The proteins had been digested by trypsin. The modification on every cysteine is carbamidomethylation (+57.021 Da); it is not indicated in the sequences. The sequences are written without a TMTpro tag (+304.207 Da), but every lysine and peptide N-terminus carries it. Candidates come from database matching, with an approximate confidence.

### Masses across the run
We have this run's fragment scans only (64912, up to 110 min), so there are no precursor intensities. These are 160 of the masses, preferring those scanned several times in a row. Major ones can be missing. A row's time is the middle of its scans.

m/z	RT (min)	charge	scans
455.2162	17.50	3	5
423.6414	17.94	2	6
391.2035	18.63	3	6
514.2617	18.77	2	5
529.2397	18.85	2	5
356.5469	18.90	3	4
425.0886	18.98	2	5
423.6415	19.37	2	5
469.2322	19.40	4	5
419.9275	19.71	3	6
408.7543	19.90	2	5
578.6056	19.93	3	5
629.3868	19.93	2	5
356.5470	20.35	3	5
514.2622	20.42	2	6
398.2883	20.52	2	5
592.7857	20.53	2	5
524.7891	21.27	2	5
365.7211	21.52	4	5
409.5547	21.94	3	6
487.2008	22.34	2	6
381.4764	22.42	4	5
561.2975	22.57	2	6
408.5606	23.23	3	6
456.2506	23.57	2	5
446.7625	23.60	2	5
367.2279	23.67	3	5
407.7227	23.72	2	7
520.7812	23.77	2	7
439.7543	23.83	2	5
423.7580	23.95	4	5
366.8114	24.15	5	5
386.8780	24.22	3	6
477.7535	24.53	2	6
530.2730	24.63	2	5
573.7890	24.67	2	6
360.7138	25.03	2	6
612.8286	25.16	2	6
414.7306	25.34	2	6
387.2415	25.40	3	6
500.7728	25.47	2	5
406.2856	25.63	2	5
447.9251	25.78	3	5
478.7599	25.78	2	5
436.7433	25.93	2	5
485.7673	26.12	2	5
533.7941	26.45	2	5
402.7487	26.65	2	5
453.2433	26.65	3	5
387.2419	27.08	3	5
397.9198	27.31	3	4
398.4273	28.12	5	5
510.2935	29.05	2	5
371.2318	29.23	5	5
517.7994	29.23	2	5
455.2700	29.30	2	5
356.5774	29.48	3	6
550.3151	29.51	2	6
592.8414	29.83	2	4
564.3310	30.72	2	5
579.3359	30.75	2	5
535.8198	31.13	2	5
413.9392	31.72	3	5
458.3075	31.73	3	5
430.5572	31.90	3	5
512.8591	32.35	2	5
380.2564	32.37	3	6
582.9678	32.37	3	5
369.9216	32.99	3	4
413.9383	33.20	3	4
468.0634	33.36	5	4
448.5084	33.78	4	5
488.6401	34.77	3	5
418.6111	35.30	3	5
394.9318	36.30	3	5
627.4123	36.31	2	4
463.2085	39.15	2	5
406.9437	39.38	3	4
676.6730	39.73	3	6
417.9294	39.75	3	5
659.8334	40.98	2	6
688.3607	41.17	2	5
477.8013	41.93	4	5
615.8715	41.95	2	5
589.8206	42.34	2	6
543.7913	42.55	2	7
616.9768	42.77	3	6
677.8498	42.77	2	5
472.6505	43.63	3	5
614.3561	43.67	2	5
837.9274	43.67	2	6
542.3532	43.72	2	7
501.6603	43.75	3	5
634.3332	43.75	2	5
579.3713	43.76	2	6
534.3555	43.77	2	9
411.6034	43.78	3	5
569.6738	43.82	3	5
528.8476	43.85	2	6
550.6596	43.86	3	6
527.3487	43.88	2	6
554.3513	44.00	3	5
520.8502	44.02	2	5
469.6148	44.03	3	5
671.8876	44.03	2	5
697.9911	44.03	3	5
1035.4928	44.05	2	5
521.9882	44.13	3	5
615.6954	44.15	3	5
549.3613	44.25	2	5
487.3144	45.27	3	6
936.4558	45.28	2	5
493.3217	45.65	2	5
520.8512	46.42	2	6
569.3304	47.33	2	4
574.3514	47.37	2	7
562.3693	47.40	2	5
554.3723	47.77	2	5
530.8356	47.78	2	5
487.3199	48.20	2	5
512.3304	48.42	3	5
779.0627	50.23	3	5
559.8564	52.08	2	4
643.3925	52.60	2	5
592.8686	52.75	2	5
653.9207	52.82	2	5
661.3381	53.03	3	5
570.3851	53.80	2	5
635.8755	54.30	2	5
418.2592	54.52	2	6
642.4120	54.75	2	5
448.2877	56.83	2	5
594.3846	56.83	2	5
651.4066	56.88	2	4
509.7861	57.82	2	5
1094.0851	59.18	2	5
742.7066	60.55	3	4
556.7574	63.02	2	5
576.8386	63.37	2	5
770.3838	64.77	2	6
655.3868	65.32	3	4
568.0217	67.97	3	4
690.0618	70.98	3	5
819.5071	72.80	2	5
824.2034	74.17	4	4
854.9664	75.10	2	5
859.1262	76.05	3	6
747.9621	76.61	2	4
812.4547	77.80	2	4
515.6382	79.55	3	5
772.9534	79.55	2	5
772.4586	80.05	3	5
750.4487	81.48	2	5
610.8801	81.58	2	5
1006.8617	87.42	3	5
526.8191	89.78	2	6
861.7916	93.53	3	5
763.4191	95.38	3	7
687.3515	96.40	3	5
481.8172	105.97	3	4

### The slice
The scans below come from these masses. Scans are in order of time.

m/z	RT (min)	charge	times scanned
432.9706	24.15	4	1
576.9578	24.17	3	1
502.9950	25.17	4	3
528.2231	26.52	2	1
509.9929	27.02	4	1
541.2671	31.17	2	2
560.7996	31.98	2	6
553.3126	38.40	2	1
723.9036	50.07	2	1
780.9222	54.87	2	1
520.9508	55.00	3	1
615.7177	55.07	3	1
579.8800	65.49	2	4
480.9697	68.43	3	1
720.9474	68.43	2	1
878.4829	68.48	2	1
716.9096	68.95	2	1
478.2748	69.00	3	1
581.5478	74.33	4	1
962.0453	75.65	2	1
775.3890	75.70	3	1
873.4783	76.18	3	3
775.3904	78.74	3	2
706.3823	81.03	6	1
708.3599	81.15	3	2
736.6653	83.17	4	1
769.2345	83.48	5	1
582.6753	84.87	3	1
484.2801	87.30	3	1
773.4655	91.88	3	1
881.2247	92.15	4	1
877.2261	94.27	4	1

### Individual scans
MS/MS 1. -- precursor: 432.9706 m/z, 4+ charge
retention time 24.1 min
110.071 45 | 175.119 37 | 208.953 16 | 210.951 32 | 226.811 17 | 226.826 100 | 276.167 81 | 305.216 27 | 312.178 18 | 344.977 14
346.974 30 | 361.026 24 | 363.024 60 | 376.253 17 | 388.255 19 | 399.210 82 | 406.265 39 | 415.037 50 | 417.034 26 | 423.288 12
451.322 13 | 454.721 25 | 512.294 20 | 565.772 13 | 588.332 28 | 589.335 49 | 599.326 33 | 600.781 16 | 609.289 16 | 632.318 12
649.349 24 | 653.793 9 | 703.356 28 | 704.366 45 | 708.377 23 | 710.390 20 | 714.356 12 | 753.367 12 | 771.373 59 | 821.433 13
Potential peptides:
* TQDATHGN(+0.98)SLSHR, 0.99
Peak annotations: 175.12 -> y1 | 312.18 -> y2 | 399.21 -> y3 | 512.29 -> y4 | 599.33 -> y5 | 714.36 -> y6 | 771.37 -> y7 | 454.72 -> y8(2+) | 406.27 -> b1 | 649.35 -> b3 | 821.43 -> b5 | 565.77 -> b8(2+) | 609.29 -> b9(2+) | 753.37 -> y7-H2O | 653.79 -> y12-NH3(2+) | 632.32 -> b3-NH3 | 703.36 -> b4-NH3 | 600.78 -> b9-NH3(2+) | 110.07 -> imm. H | 305.22 -> intact tag

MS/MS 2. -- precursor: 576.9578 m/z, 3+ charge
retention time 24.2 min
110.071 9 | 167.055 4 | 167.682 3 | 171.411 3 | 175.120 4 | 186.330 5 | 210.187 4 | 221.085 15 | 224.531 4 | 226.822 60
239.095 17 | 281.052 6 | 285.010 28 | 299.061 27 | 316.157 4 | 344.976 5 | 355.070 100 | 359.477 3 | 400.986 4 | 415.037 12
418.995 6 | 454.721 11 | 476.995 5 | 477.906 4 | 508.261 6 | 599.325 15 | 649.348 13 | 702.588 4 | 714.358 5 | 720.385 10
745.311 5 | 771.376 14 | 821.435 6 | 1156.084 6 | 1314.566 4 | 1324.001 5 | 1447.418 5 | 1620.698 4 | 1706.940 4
Same neutral mass as scan 1, in a different charge state and at about the same time. The peaks in common include that scan's b3, b5, y1, y5, y6, y7 and y8(2+).
Potential peptides:
* TQDATHGN(+0.98)SLSHR, 0.99
Peak annotations: 175.12 -> y1 | 599.33 -> y5 | 714.36 -> y6 | 771.38 -> y7 | 454.72 -> y8(2+) | 649.35 -> b3 | 720.39 -> b4 | 821.44 -> b5 | 508.26 -> b7(2+) | 110.07 -> imm. H

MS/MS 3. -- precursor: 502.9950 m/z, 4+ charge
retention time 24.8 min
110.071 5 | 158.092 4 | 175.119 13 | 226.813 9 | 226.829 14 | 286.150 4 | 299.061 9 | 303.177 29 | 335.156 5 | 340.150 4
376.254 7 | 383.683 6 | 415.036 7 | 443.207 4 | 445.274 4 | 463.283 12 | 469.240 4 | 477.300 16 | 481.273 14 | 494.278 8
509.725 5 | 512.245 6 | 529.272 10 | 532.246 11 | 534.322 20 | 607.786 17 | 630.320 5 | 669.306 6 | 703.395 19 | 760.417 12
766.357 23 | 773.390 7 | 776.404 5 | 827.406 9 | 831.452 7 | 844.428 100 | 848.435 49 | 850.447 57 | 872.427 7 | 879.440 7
Potential peptides:
* GTAM(+15.99)NPVDHPHGGGEGR, 0.99
Peak annotations: 175.12 -> y1 | 532.25 -> y6 | 669.31 -> y7 | 335.16 -> y7(2+) | 766.36 -> y8 | 383.68 -> y8(2+) | 509.73 -> y10(2+) | 340.15 -> y10(3+) | 607.79 -> y12(2+) | 463.28 -> b2 | 534.32 -> b3 | 512.25 -> b12(3+) | 158.09 -> y1-NH3 | 443.21 -> y9-H2O(2+) | 445.27 -> b2-H2O | 110.07 -> imm. H

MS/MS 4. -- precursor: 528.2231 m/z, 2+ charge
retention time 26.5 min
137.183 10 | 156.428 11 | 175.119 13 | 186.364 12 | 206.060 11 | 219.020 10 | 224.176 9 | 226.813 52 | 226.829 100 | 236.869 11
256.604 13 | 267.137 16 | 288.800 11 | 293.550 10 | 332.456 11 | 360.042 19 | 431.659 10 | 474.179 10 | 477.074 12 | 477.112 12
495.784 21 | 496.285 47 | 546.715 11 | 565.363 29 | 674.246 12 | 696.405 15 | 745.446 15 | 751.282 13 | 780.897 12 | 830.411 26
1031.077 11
Potential peptides: unknown

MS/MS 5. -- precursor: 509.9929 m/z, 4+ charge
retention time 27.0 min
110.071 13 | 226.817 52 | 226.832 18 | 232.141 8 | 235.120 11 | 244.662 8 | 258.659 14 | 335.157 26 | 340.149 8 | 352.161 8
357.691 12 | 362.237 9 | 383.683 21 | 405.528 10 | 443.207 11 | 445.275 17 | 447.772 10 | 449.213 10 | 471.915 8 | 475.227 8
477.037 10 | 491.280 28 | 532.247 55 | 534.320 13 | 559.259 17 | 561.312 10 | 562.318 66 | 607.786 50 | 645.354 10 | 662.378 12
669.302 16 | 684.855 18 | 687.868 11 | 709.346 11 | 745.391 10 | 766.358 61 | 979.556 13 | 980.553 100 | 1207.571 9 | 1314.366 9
Compared with scan 3, this peptide measures about 27.99 Da heavier. Shared peaks include that scan's y6, y7, y7(2+), y8, y8(2+), y10(3+) and y12(2+). Shifted by that mass: scan 3's b2 to 491.28, b3 to 562.32.
Potential peptides:
* GT(+27.99)AM(+15.99)NPVDHPHGGGEGR, 0.90
Peak annotations: 232.14 -> y2 | 475.23 -> y5 | 532.25 -> y6 | 669.30 -> y7 | 335.16 -> y7(2+) | 766.36 -> y8 | 383.68 -> y8(2+) | 340.15 -> y10(3+) | 559.26 -> y11(2+) | 607.79 -> y12(2+) | 405.53 -> y12(3+) | 362.24 -> b1 | 491.28 -> b2 | 562.32 -> b3 | 709.35 -> b4 | 443.21 -> y9-H2O(2+) | 645.35 -> b4-CH4SO | 534.32 -> a3 | 235.12 -> HP internal | 352.16 -> VDH internal | 449.21 -> PVDH internal | 110.07 -> imm. H

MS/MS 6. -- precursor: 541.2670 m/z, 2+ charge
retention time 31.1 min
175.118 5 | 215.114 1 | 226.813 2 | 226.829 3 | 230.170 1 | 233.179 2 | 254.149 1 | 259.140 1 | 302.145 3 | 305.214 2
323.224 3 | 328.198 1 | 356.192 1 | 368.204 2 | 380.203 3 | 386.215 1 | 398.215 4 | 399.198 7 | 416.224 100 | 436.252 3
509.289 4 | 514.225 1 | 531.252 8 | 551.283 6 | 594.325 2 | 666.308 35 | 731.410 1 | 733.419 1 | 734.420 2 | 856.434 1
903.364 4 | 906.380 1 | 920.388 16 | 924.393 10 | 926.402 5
Potential peptides:
* MDDPSGR, 0.95
Peak annotations: 175.12 -> y1 | 416.22 -> y4 | 531.25 -> y5 | 436.25 -> b1 | 551.28 -> b2 | 666.31 -> b3 | 215.11 -> y2-NH3 | 302.15 -> y3-NH3 | 398.22 -> y4-H2O | 399.20 -> y4-NH3 | 514.23 -> y5-NH3 | 305.21 -> intact tag

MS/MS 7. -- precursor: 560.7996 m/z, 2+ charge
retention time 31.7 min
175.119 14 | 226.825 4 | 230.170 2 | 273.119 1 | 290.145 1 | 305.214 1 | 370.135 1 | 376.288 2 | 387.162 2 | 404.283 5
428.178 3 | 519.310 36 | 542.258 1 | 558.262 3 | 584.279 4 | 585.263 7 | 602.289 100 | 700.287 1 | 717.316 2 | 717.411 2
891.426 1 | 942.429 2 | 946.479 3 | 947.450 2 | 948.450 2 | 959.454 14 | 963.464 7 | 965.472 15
Potential peptides:
* VDPTNDR, 0.98
Peak annotations: 175.12 -> y1 | 290.15 -> y2 | 602.29 -> y5 | 717.32 -> y6 | 404.28 -> b1 | 519.31 -> b2 | 717.41 -> b4 | 946.48 -> b6 | 273.12 -> y2-NH3 | 387.16 -> y3-NH3 | 584.28 -> y5-H2O | 585.26 -> y5-NH3 | 700.29 -> y6-NH3 | 376.29 -> a1 | 428.18 -> DPTN internal | 305.21 -> intact tag

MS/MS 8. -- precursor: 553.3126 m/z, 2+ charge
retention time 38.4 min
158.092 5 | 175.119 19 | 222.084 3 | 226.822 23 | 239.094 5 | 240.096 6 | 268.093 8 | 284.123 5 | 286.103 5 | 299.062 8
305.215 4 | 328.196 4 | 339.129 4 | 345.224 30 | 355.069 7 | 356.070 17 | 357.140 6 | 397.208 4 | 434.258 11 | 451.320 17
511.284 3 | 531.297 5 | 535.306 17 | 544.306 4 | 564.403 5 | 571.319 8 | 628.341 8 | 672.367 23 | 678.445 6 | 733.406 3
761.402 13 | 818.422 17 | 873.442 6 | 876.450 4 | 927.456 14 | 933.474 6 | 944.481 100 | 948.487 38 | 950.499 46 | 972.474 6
Potential peptides:
* ETPEGLR, 0.95
Peak annotations: 175.12 -> y1 | 345.22 -> y3 | 571.32 -> y5 | 672.37 -> y6 | 434.26 -> b1 | 535.31 -> b2 | 761.40 -> b4 | 818.42 -> b5 | 158.09 -> y1-NH3 | 328.20 -> y3-NH3 | 733.41 -> a4 | 544.31 -> precursor-H2O(2+) | 284.12 -> PEG internal | 397.21 -> PEGL internal | 305.22 -> intact tag

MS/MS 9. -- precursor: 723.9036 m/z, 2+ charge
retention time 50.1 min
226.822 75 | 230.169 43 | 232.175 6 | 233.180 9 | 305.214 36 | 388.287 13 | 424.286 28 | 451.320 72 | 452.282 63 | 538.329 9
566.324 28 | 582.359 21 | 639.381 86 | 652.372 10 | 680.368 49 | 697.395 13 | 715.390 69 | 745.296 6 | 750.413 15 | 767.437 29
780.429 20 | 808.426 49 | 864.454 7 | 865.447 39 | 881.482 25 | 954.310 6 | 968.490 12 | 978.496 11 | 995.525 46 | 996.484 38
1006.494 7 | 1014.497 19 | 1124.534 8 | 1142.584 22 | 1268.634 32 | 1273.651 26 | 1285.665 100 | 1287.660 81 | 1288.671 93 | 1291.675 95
Potential peptides:
* FNNQGMK, 0.99
Peak annotations: 451.32 -> y1 | 582.36 -> y2 | 639.38 -> y3 | 767.44 -> y4 | 881.48 -> y5 | 995.53 -> y6 | 452.28 -> b1 | 566.32 -> b2 | 680.37 -> b3 | 808.43 -> b4 | 865.45 -> b5 | 996.48 -> b6 | 750.41 -> y4-NH3 | 864.45 -> y5-NH3 | 424.29 -> a1 | 538.33 -> a2 | 652.37 -> a3 | 780.43 -> a4 | 968.49 -> a6 | 715.39 -> precursor-NH3(2+) | 305.21 -> intact tag

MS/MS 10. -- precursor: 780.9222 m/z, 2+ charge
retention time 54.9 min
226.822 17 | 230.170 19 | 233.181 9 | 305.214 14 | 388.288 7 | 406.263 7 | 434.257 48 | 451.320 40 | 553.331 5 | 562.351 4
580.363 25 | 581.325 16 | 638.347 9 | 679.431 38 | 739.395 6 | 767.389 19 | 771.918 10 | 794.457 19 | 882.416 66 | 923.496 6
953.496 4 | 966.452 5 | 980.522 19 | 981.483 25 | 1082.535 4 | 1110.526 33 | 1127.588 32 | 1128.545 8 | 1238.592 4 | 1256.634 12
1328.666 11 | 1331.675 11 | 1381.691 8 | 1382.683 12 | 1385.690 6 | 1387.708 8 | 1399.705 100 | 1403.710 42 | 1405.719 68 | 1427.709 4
Potential peptides:
* EFGEDVEK, 0.99
Peak annotations: 451.32 -> y1 | 580.36 -> y2 | 679.43 -> y3 | 794.46 -> y4 | 923.50 -> y5 | 980.52 -> y6 | 1127.59 -> y7 | 434.26 -> b1 | 581.33 -> b2 | 638.35 -> b3 | 767.39 -> b4 | 882.42 -> b5 | 981.48 -> b6 | 1110.53 -> b7 | 562.35 -> y2-H2O | 406.26 -> a1 | 553.33 -> a2 | 739.40 -> a4 | 1082.54 -> a7 | 771.92 -> precursor-H2O(2+) | 305.21 -> intact tag

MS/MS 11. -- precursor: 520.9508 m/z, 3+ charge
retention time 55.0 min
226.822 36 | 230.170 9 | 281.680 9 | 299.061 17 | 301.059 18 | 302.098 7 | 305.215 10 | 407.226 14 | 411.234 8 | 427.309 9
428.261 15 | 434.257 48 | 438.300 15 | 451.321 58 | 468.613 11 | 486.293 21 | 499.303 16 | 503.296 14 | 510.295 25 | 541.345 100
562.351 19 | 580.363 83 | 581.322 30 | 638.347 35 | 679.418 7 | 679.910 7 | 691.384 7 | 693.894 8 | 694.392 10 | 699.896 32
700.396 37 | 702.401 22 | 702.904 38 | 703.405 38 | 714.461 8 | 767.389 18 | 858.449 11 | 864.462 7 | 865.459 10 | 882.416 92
The same neutral mass as scan 10, in a different charge state and at about the same time. The peaks in common include that scan's b1, b2, b3, b4, b5, y1 and y2.
Potential peptides:
* EFGEDVEK, 0.99
Peak annotations: 451.32 -> y1 | 580.36 -> y2 | 434.26 -> b1 | 581.32 -> b2 | 638.35 -> b3 | 767.39 -> b4 | 882.42 -> b5 | 562.35 -> y2-H2O | 281.68 -> y2-H2O(2+) | 302.10 -> GED internal | 305.22 -> intact tag

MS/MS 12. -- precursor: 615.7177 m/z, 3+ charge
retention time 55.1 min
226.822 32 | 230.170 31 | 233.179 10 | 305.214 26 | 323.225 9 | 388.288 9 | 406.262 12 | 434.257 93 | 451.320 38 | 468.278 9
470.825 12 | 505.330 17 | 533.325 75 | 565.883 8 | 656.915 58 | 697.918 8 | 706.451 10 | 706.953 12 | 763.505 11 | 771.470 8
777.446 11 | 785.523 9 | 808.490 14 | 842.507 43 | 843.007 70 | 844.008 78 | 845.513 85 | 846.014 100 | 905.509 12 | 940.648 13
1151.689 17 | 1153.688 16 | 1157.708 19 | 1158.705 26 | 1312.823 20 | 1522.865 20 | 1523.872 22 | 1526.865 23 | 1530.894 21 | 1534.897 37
Potential peptides:
* EVPFQGKK, 0.99
Peak annotations: 451.32 -> y1 | 940.65 -> y3 | 470.83 -> y3(2+) | 1312.82 -> y6 | 656.92 -> y6(2+) | 706.45 -> y7(2+) | 434.26 -> b1 | 533.33 -> b2 | 777.45 -> b4 | 905.51 -> b5 | 697.92 -> b7(2+) | 406.26 -> a1 | 505.33 -> a2 | 305.21 -> intact tag | 706.95 -> y7(2+) M+1

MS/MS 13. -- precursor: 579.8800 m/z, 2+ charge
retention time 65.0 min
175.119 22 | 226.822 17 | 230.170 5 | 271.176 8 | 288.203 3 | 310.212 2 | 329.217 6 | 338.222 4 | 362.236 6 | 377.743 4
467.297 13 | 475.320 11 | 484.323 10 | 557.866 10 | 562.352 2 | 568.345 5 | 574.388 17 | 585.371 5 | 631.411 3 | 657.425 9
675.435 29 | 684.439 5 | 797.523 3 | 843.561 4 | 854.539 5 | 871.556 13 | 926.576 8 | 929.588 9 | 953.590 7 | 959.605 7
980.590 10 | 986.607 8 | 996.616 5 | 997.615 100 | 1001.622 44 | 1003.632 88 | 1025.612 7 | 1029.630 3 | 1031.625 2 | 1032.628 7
Potential peptides:
* GLVTPVLR, 0.99
Peak annotations: 175.12 -> y1 | 288.20 -> y2 | 484.32 -> y4 | 585.37 -> y5 | 684.44 -> y6 | 797.52 -> y7 | 362.24 -> b1 | 475.32 -> b2 | 574.39 -> b3 | 675.44 -> b4 | 871.56 -> b6 | 271.18 -> y2-NH3 | 467.30 -> y4-NH3 | 568.35 -> y5-NH3 | 657.43 -> b4-H2O | 843.56 -> a6 | 310.21 -> PVL internal

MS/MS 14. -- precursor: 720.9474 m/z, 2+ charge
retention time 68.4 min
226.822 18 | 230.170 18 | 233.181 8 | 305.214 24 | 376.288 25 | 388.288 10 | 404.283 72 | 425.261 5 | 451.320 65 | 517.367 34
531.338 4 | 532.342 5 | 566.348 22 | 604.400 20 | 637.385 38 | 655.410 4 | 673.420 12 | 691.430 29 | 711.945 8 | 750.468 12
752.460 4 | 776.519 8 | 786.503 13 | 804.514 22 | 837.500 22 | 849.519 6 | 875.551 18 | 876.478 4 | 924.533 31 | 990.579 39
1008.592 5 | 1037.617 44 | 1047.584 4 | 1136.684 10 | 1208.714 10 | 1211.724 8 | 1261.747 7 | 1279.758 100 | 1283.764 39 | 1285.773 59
Potential peptides:
* VLSSIADK, 0.99
Peak annotations: 451.32 -> y1 | 566.35 -> y2 | 637.39 -> y3 | 750.47 -> y4 | 837.50 -> y5 | 924.53 -> y6 | 1037.62 -> y7 | 404.28 -> b1 | 517.37 -> b2 | 604.40 -> b3 | 691.43 -> b4 | 804.51 -> b5 | 875.55 -> b6 | 990.58 -> b7 | 673.42 -> b4-H2O | 786.50 -> b5-H2O | 376.29 -> a1 | 776.52 -> a5 | 711.95 -> precursor-H2O(2+) | 305.21 -> intact tag

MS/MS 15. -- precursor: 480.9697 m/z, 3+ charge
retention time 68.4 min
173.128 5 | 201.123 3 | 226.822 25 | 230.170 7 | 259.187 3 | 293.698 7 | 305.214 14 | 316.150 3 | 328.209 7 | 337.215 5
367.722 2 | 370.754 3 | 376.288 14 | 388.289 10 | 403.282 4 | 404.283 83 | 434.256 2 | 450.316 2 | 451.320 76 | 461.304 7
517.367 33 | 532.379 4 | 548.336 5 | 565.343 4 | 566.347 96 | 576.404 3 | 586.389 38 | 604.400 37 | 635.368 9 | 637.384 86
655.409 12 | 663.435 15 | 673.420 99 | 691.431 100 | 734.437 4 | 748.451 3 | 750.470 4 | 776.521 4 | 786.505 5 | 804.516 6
The same neutral mass as scan 14, in a different charge state and at about the same time. Recurring here: that scan's b2, b3, b4, b5, y1, y2, y3 and y4.
Potential peptides:
* VLSSIADK, 0.99
Peak annotations: 451.32 -> y1 | 566.35 -> y2 | 637.38 -> y3 | 750.47 -> y4 | 404.28 -> b1 | 517.37 -> b2 | 604.40 -> b3 | 691.43 -> b4 | 804.52 -> b5 | 548.34 -> y2-H2O | 586.39 -> b3-H2O | 673.42 -> b4-H2O | 786.51 -> b5-H2O | 376.29 -> a1 | 576.40 -> a3 | 663.44 -> a4 | 776.52 -> a5 | 173.13 -> LS-CO internal | 201.12 -> LS internal | 305.21 -> intact tag

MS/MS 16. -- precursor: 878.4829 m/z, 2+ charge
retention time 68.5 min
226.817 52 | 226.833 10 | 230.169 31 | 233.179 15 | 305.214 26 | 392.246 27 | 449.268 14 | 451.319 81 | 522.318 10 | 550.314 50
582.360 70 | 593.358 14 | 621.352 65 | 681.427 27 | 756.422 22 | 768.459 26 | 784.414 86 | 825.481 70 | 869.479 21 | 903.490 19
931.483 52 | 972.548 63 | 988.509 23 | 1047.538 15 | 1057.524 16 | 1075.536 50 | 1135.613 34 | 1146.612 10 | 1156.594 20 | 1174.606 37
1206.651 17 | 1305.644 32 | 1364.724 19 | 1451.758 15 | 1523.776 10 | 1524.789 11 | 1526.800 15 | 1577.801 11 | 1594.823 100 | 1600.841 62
Potential peptides:
* SGTAYFGSVMK, 0.99
Peak annotations: 451.32 -> y1 | 582.36 -> y2 | 681.43 -> y3 | 768.46 -> y4 | 825.48 -> y5 | 972.55 -> y6 | 1135.61 -> y7 | 1206.65 -> y8 | 1364.72 -> y10 | 392.25 -> b1 | 449.27 -> b2 | 550.31 -> b3 | 621.35 -> b4 | 784.41 -> b5 | 931.48 -> b6 | 988.51 -> b7 | 1075.54 -> b8 | 1174.61 -> b9 | 1305.64 -> b10 | 1057.52 -> b8-H2O | 1156.59 -> b9-H2O | 522.32 -> a3 | 593.36 -> a4 | 756.42 -> a5 | 903.49 -> a6 | 1047.54 -> a8 | 1146.61 -> a9 | 869.48 -> precursor-H2O(2+) | 305.21 -> intact tag

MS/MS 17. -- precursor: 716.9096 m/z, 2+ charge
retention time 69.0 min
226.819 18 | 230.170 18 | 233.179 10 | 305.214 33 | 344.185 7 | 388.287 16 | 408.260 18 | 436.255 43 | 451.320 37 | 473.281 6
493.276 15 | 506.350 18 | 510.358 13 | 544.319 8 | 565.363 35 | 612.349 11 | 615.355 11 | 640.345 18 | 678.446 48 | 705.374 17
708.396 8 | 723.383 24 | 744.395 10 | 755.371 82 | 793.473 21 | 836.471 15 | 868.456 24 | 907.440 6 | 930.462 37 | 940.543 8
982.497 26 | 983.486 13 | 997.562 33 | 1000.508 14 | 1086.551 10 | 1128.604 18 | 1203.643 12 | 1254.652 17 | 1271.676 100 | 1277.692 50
Potential peptides:
* MGFDLNK, 0.99
Peak annotations: 451.32 -> y1 | 565.36 -> y2 | 678.45 -> y3 | 793.47 -> y4 | 940.54 -> y5 | 997.56 -> y6 | 436.26 -> b1 | 493.28 -> b2 | 640.35 -> b3 | 755.37 -> b4 | 868.46 -> b5 | 982.50 -> b6 | 408.26 -> a1 | 612.35 -> a3 | 708.40 -> precursor-NH3(2+) | 305.21 -> intact tag
Likely interfering peptide: DTTTIIDGVGEEAAIQGR (3+, m/z 717.38): 473.28 -> y4 | 544.32 -> y5 | 615.36 -> y6 | 723.38 -> b4 | 744.40 -> y7 | 836.47 -> b5 | 930.46 -> y9 | 1086.55 -> y11 | 1277.69 -> b10

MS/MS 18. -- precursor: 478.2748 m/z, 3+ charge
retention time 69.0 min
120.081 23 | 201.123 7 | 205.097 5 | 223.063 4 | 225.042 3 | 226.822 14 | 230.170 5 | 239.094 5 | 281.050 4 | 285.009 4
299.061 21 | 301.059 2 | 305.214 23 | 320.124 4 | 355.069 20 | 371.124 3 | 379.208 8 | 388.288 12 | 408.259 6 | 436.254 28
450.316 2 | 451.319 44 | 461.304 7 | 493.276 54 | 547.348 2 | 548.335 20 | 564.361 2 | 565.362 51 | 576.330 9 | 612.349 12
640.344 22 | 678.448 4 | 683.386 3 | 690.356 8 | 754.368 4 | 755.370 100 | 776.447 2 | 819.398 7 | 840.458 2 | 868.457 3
The same neutral mass as scan 17, at another charge and at about the same time. The peaks in common include that scan's b1, b2, b3, b4, b5, y1, y2 and y3.
Potential peptides:
* MGFDLNK, 0.99
Peak annotations: 451.32 -> y1 | 565.36 -> y2 | 678.45 -> y3 | 436.25 -> b1 | 493.28 -> b2 | 640.34 -> b3 | 755.37 -> b4 | 868.46 -> b5 | 547.35 -> y2-H2O | 548.34 -> y2-NH3 | 776.45 -> y4-NH3 | 408.26 -> a1 | 612.35 -> a3 | 840.46 -> a5 | 205.10 -> GF internal | 320.12 -> GFD internal | 120.08 -> imm. F | 305.21 -> intact tag

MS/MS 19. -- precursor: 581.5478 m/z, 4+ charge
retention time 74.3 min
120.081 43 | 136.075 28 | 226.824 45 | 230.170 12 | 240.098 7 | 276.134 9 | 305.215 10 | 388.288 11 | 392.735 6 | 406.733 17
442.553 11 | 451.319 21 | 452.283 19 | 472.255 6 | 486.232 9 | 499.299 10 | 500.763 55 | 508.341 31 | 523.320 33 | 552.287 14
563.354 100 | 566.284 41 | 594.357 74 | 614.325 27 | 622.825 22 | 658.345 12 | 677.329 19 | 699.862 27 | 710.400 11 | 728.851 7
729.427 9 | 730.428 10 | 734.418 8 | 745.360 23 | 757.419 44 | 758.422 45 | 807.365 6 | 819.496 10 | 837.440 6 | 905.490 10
Potential peptides:
* VVGDHMGMLATVMNGLAM(+15.99)R, 0.75
* VVGDHMGMLATVM(+15.99)NGLAMR, 0.15
Localization is not certain.
Peak annotations for the leading candidate: 406.73 -> b5(2+) | 472.26 -> b6(2+) | 500.76 -> b7(2+) | 566.28 -> b8(2+) | 622.83 -> b9(2+) | 658.35 -> b10(2+) | 499.30 -> y5-CH4SO | 699.86 -> b11-H2O(2+) | 305.22 -> intact tag

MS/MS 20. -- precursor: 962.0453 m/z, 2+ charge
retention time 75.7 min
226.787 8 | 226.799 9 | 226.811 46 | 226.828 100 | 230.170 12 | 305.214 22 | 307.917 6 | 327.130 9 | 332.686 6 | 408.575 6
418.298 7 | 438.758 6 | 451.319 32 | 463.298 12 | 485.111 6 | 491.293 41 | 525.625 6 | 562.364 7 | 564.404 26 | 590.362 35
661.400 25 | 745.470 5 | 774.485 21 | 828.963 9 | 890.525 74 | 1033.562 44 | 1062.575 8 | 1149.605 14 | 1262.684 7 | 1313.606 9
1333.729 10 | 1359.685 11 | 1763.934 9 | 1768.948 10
Potential peptides:
* WVALSGDPNDIK, 0.99
Peak annotations: 451.32 -> y1 | 564.40 -> y2 | 890.53 -> y5 | 1062.58 -> y7 | 1149.61 -> y8 | 1262.68 -> y9 | 1333.73 -> y10 | 491.29 -> b1 | 590.36 -> b2 | 661.40 -> b3 | 774.49 -> b4 | 1033.56 -> b7 | 1359.69 -> b10 | 463.30 -> a1 | 562.36 -> a2 | 327.13 -> DPN internal | 305.21 -> intact tag

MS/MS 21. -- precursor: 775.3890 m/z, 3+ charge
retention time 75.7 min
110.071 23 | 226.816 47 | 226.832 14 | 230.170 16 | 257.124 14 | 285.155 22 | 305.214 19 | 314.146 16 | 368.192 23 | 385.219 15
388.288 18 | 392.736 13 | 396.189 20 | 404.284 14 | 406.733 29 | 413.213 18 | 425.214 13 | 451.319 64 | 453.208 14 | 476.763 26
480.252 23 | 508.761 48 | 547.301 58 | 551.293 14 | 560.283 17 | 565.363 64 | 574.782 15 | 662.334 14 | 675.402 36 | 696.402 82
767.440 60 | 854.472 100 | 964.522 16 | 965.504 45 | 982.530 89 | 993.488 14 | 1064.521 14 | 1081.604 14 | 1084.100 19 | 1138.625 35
Potential peptides:
* VVGDHM(+15.99)GMLATVMN(+0.98)GLAMR, 0.95
Peak annotations: 547.30 -> y5 | 662.33 -> y6 | 993.49 -> y9 | 1064.52 -> y10 | 404.28 -> b1 | 675.40 -> b4 | 406.73 -> b5(2+) | 480.25 -> b6(2+) | 508.76 -> b7(2+) | 110.07 -> imm. H | 305.21 -> intact tag

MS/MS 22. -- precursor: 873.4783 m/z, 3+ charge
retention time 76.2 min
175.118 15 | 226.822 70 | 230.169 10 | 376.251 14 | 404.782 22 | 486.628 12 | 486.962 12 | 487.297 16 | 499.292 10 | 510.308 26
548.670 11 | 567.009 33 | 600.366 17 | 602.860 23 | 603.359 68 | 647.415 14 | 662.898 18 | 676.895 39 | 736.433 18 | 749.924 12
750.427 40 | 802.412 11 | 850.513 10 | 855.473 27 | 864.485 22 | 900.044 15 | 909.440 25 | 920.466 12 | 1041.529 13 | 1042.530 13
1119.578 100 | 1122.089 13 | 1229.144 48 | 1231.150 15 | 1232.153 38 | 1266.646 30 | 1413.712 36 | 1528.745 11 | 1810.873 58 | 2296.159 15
Potential peptides:
* AKPGQDFFPLTVNYQER, 0.99
Peak annotations: 175.12 -> y1 | 909.44 -> y7 | 1119.58 -> y9 | 1266.65 -> y10 | 1413.71 -> y11 | 1528.75 -> y12 | 1810.87 -> y15 | 1122.09 -> y16(2+) | 376.25 -> b1 | 404.78 -> b2(2+) | 603.36 -> b6(2+) | 676.90 -> b7(2+) | 750.43 -> b8(2+)

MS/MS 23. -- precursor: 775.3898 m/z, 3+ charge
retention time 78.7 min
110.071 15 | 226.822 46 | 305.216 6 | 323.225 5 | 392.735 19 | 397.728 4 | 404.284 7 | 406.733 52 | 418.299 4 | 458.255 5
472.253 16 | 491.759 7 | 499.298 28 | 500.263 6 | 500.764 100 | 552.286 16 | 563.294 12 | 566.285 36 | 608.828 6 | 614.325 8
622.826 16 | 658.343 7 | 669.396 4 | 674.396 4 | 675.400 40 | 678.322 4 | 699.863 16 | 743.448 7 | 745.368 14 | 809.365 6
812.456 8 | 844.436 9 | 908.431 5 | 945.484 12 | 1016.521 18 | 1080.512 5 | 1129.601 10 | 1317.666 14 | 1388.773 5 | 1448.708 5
The same precursor as scan 21, but 3 min later. A modification may sit on another residue here, which would move the fragments between the two sites. The peaks in common include scan 21's b1, b4 and b5(2+).
Potential peptides:
* VVGDHMGMLATVMN(+0.98)GLAM(+15.99)R, 0.98
Peak annotations: 563.29 -> y5 | 678.32 -> y6 | 809.37 -> y7 | 908.43 -> y8 | 1080.51 -> y10 | 404.28 -> b1 | 675.40 -> b4 | 812.46 -> b5 | 406.73 -> b5(2+) | 472.25 -> b6(2+) | 500.76 -> b7(2+) | 566.29 -> b8(2+) | 622.83 -> b9(2+) | 658.34 -> b10(2+) | 499.30 -> y5-CH4SO | 614.33 -> y6-CH4SO | 745.37 -> y7-CH4SO | 844.44 -> y8-CH4SO | 945.48 -> y9-CH4SO | 1016.52 -> y10-CH4SO | 1129.60 -> y11-CH4SO | 1317.67 -> y13-CH4SO | 1448.71 -> y14-CH4SO | 397.73 -> b5-H2O(2+) | 491.76 -> b7-H2O(2+) | 699.86 -> b11-H2O(2+) | 110.07 -> imm. H | 305.22 -> intact tag

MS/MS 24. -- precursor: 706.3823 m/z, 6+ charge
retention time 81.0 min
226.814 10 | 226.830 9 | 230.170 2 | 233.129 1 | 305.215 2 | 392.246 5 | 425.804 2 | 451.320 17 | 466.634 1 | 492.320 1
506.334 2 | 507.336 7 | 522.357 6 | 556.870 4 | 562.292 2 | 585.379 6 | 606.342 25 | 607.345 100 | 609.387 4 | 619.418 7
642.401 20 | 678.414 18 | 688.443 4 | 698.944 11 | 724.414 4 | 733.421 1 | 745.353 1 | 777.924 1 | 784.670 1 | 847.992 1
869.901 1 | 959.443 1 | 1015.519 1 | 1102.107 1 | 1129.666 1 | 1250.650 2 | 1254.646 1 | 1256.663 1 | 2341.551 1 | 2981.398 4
Potential peptides:
* KLYVGNLPYSVDDEALHQHFAQFGAVDSAK selected as M+1, 0.90
Peak annotations: 451.32 -> y1 | 522.36 -> y2 | 609.39 -> y3 | 724.41 -> y4 | 425.80 -> b2(2+) | 507.34 -> b3(2+) | 556.87 -> b4(2+) | 585.38 -> b5(2+) | 642.40 -> b6(2+) | 698.94 -> b7(2+) | 305.22 -> intact tag

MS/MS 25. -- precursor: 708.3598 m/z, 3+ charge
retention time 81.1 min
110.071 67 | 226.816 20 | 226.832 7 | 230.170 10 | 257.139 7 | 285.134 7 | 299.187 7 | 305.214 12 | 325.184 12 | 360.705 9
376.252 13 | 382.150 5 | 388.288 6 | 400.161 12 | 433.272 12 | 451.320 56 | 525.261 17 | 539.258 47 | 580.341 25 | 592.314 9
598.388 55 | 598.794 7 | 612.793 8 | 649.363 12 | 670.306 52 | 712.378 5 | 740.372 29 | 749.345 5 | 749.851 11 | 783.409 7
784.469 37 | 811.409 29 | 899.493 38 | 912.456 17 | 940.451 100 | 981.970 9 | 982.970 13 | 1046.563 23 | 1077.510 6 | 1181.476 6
Potential peptides:
* AGFCAEHFDWFK, 0.99
Peak annotations: 451.32 -> y1 | 598.39 -> y2 | 784.47 -> y3 | 899.49 -> y4 | 1046.56 -> y5 | 592.31 -> y6(2+) | 376.25 -> b1 | 433.27 -> b2 | 580.34 -> b3 | 740.37 -> b4 | 811.41 -> b5 | 940.45 -> b6 | 1077.51 -> b7 | 539.26 -> b7(2+) | 612.79 -> b8(2+) | 670.31 -> b9(2+) | 712.38 -> a4 | 783.41 -> a5 | 912.46 -> a6 | 257.14 -> HF-CO internal | 285.13 -> HF internal | 400.16 -> HFD internal | 110.07 -> imm. H | 305.21 -> intact tag

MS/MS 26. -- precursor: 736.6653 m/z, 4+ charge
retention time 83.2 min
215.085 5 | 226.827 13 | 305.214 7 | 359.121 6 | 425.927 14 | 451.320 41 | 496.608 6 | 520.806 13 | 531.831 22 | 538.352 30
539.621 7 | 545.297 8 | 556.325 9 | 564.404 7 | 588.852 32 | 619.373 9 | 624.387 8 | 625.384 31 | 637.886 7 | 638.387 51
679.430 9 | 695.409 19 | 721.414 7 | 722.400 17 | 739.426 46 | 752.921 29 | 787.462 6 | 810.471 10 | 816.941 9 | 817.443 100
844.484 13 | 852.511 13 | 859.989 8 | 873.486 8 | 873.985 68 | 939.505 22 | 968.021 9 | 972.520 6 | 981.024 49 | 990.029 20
Potential peptides:
* PNNKNVNDELMTLLNSSK, 0.99
Peak annotations: 451.32 -> y1 | 538.35 -> y2 | 625.38 -> y3 | 739.43 -> y4 | 852.51 -> y5 | 531.83 -> b4(2+) | 588.85 -> b5(2+) | 638.39 -> b6(2+) | 695.41 -> b7(2+) | 752.92 -> b8(2+) | 817.44 -> b9(2+) | 873.99 -> b10(2+) | 939.51 -> b11(2+) | 990.03 -> b12(2+) | 721.41 -> y4-H2O | 722.40 -> y4-NH3 | 981.02 -> b12-H2O(2+) | 359.12 -> NDE internal | 305.21 -> intact tag

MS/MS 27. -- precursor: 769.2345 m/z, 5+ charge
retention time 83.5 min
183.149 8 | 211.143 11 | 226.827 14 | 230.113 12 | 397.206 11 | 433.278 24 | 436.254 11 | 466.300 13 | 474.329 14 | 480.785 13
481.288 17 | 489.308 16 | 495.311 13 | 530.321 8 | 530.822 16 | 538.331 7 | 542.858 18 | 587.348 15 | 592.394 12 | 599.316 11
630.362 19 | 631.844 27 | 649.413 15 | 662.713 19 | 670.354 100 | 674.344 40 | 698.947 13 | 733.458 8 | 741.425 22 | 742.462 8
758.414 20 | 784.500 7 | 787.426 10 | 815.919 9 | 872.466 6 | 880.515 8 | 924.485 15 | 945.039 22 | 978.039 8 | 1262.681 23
Potential peptides:
* KPIHVNVSFEEPLIDGPVPQIHIPSVSER, 0.99
Peak annotations: 674.34 -> y6 | 787.43 -> y7 | 924.49 -> y8 | 1262.68 -> y11 | 631.84 -> y11(2+) | 758.41 -> y14(2+) | 872.47 -> y16(2+) | 474.33 -> b3(2+) | 542.86 -> b4(2+) | 592.39 -> b5(2+) | 649.41 -> b6(2+) | 433.28 -> b6(3+) | 698.95 -> b7(2+) | 466.30 -> b7(3+) | 742.46 -> b8(2+) | 495.31 -> b8(3+) | 880.52 -> b10(2+) | 587.35 -> b10(3+) | 945.04 -> b11(2+) | 630.36 -> b11(3+) | 662.71 -> b12(3+) | 733.46 -> b8-H2O(2+) | 183.15 -> PI-CO internal | 211.14 -> PI internal

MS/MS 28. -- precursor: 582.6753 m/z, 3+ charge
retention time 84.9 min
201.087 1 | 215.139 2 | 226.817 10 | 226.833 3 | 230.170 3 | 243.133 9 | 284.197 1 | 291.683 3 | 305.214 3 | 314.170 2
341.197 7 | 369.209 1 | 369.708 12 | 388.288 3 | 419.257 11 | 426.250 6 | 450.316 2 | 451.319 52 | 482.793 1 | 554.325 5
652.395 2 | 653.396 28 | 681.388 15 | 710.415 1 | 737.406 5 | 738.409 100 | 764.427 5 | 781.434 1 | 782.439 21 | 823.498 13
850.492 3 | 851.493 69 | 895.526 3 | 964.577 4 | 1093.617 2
Potential peptides:
* NYVGLIEAMK, 0.99
Peak annotations: 451.32 -> y1 | 291.68 -> y2(2+) | 653.40 -> y3 | 782.44 -> y4 | 895.53 -> y5 | 419.26 -> b1 | 681.39 -> b3 | 738.41 -> b4 | 851.49 -> b5 | 964.58 -> b6 | 1093.62 -> b7 | 764.43 -> y4-H2O | 554.33 -> a2 | 710.42 -> a4 | 823.50 -> a5 | 201.09 -> EA internal | 215.14 -> IE-CO internal | 243.13 -> IE internal | 284.20 -> GLI internal | 314.17 -> IEA internal | 305.21 -> intact tag

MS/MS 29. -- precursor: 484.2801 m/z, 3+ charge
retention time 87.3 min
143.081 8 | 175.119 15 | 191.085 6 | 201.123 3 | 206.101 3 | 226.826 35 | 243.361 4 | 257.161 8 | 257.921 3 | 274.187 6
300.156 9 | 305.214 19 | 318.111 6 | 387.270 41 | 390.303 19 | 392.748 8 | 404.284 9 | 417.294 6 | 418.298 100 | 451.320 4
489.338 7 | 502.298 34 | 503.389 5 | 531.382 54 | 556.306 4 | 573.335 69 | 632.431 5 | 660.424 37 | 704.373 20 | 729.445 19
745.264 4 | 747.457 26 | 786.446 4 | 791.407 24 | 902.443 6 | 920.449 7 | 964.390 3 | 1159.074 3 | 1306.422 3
Potential peptides:
* LIESMADLVR, 0.99
Peak annotations: 175.12 -> y1 | 274.19 -> y2 | 387.27 -> y3 | 502.30 -> y4 | 573.34 -> y5 | 704.37 -> y6 | 791.41 -> y7 | 920.45 -> y8 | 418.30 -> b1 | 531.38 -> b2 | 660.42 -> b3 | 747.46 -> b4 | 257.16 -> y2-NH3 | 556.31 -> y5-NH3 | 902.44 -> y8-H2O | 729.45 -> b4-H2O | 390.30 -> a1 | 503.39 -> a2 | 632.43 -> a3 | 300.16 -> ADL internal | 318.11 -> MAD internal | 305.21 -> intact tag

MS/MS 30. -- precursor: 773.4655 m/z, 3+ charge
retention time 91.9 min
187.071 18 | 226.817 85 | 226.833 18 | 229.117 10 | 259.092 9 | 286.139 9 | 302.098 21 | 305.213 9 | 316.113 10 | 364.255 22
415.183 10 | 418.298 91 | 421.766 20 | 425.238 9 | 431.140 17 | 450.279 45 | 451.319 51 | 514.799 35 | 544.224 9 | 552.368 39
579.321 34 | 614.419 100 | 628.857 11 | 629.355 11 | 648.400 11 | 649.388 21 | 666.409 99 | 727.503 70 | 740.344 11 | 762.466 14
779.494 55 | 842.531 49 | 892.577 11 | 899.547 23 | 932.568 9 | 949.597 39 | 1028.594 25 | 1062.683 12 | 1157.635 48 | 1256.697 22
Potential peptides:
* LPVLDGEEVIGLINTK, 0.99
Peak annotations: 451.32 -> y1 | 552.37 -> y2 | 666.41 -> y3 | 779.49 -> y4 | 892.58 -> y5 | 949.60 -> y6 | 1062.68 -> y7 | 418.30 -> b1 | 614.42 -> b3 | 727.50 -> b4 | 842.53 -> b5 | 899.55 -> b6 | 1028.59 -> b7 | 1157.64 -> b8 | 1256.70 -> b9 | 648.40 -> y3-H2O | 649.39 -> y3-NH3 | 762.47 -> y4-NH3 | 932.57 -> y6-NH3 | 187.07 -> GE internal | 229.12 -> LD internal | 259.09 -> EE internal | 286.14 -> LDG internal | 302.10 -> DGE internal | 316.11 -> GEE internal | 415.18 -> LDGE internal | 425.24 -> PVLD internal | 431.14 -> DGEE internal | 305.21 -> intact tag

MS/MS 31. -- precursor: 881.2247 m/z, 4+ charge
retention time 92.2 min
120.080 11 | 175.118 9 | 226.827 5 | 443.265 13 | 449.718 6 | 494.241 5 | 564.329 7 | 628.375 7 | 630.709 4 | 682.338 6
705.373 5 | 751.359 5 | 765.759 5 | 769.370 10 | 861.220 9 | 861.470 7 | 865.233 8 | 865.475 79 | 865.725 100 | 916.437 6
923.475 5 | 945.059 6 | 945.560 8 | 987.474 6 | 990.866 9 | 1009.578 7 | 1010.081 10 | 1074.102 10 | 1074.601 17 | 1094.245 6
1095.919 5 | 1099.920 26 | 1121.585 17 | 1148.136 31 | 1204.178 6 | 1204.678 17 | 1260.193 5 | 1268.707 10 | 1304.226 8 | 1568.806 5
Potential peptides:
* M(+15.99)TESFAQLFEESLKEIETRPGSIVR, 0.99
Peak annotations: 175.12 -> y1 | 628.38 -> y6 | 443.27 -> y8(2+) | 564.33 -> y10(2+) | 945.06 -> y14(2+) | 1009.58 -> y15(2+) | 1074.10 -> y16(2+) | 1204.18 -> y18(2+) | 682.34 -> b3 | 769.37 -> b4 | 916.44 -> b5 | 987.47 -> b6 | 705.37 -> b4-CH4SO | 751.36 -> b4-H2O | 923.48 -> b6-CH4SO | 120.08 -> imm. F | 945.56 -> y14(2+) M+1 | 1010.08 -> y15(2+) M+1 | 1074.60 -> y16(2+) M+1 | 1204.68 -> y18(2+) M+1

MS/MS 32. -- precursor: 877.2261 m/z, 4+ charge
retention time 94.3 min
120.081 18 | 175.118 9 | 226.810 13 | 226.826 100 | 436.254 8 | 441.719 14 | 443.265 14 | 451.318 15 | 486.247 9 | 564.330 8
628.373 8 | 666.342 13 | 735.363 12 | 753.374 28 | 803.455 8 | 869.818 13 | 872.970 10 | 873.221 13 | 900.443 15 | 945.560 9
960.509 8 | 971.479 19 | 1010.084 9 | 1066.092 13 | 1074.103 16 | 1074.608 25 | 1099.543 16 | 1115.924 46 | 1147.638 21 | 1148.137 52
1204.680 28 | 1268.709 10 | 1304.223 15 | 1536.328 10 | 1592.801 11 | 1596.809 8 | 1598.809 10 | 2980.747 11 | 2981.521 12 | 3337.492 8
Against scan 31, the neutral mass is about 15.99 Da lighter. Shared peaks include scan 31's y1, y6, y8(2+), y10(2+) and y16(2+). Moved by the same mass: scan 31's b3 to 666.34, b4 to 753.37, b5 to 900.44, b6 to 971.48.
Potential peptides:
* MTESFAQLFEESLKEIETRPGSIVR, 0.99
Peak annotations: 175.12 -> y1 | 628.37 -> y6 | 443.27 -> y8(2+) | 564.33 -> y10(2+) | 1074.10 -> y16(2+) | 1147.64 -> y17(2+) | 436.25 -> b1 | 666.34 -> b3 | 753.37 -> b4 | 900.44 -> b5 | 971.48 -> b6 | 1099.54 -> b7 | 735.36 -> b4-H2O | 872.97 -> precursor-NH3(4+) | 120.08 -> imm. F | 873.22 -> precursor-NH3(4+) M+1 | 1074.61 -> y16(2+) M+1 | 1148.14 -> y17(2+) M+1

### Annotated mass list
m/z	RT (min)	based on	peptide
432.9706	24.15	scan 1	TQDATHGN(+0.98)SLSHR
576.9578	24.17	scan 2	TQDATHGN(+0.98)SLSHR
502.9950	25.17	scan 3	GTAM(+15.99)NPVDHPHGGGEGR
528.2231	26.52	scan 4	unknown
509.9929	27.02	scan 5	GT(+27.99)AM(+15.99)NPVDHPHGGGEGR
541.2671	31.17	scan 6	MDDPSGR
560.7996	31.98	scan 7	VDPTNDR
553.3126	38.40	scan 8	ETPEGLR
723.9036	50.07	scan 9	FNNQGMK
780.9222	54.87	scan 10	EFGEDVEK
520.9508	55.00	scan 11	EFGEDVEK
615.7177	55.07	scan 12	EVPFQGKK
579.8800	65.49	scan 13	GLVTPVLR
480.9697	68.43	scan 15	VLSSIADK
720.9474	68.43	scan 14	VLSSIADK
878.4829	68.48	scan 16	SGTAYFGSVMK
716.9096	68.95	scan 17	MGFDLNK
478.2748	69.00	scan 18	MGFDLNK
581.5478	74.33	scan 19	VVGDHMGMLATVMNGLAM(+15.99)R (site uncertain)
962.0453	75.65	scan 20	WVALSGDPNDIK
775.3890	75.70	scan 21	VVGDHM(+15.99)GMLATVMN(+0.98)GLAMR
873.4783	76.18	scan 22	AKPGQDFFPLTVNYQER
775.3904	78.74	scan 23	VVGDHMGMLATVMN(+0.98)GLAM(+15.99)R
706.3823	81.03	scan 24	KLYVGNLPYSVDDEALHQHFAQFGAVDSAK selected as M+1
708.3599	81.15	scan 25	AGFCAEHFDWFK
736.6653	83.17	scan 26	PNNKNVNDELMTLLNSSK
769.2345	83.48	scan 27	KPIHVNVSFEEPLIDGPVPQIHIPSVSER
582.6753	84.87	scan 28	NYVGLIEAMK
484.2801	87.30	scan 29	LIESMADLVR
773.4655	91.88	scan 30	LPVLDGEEVIGLINTK
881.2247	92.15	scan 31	M(+15.99)TESFAQLFEESLKEIETRPGSIVR
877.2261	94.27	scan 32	MTESFAQLFEESLKEIETRPGSIVR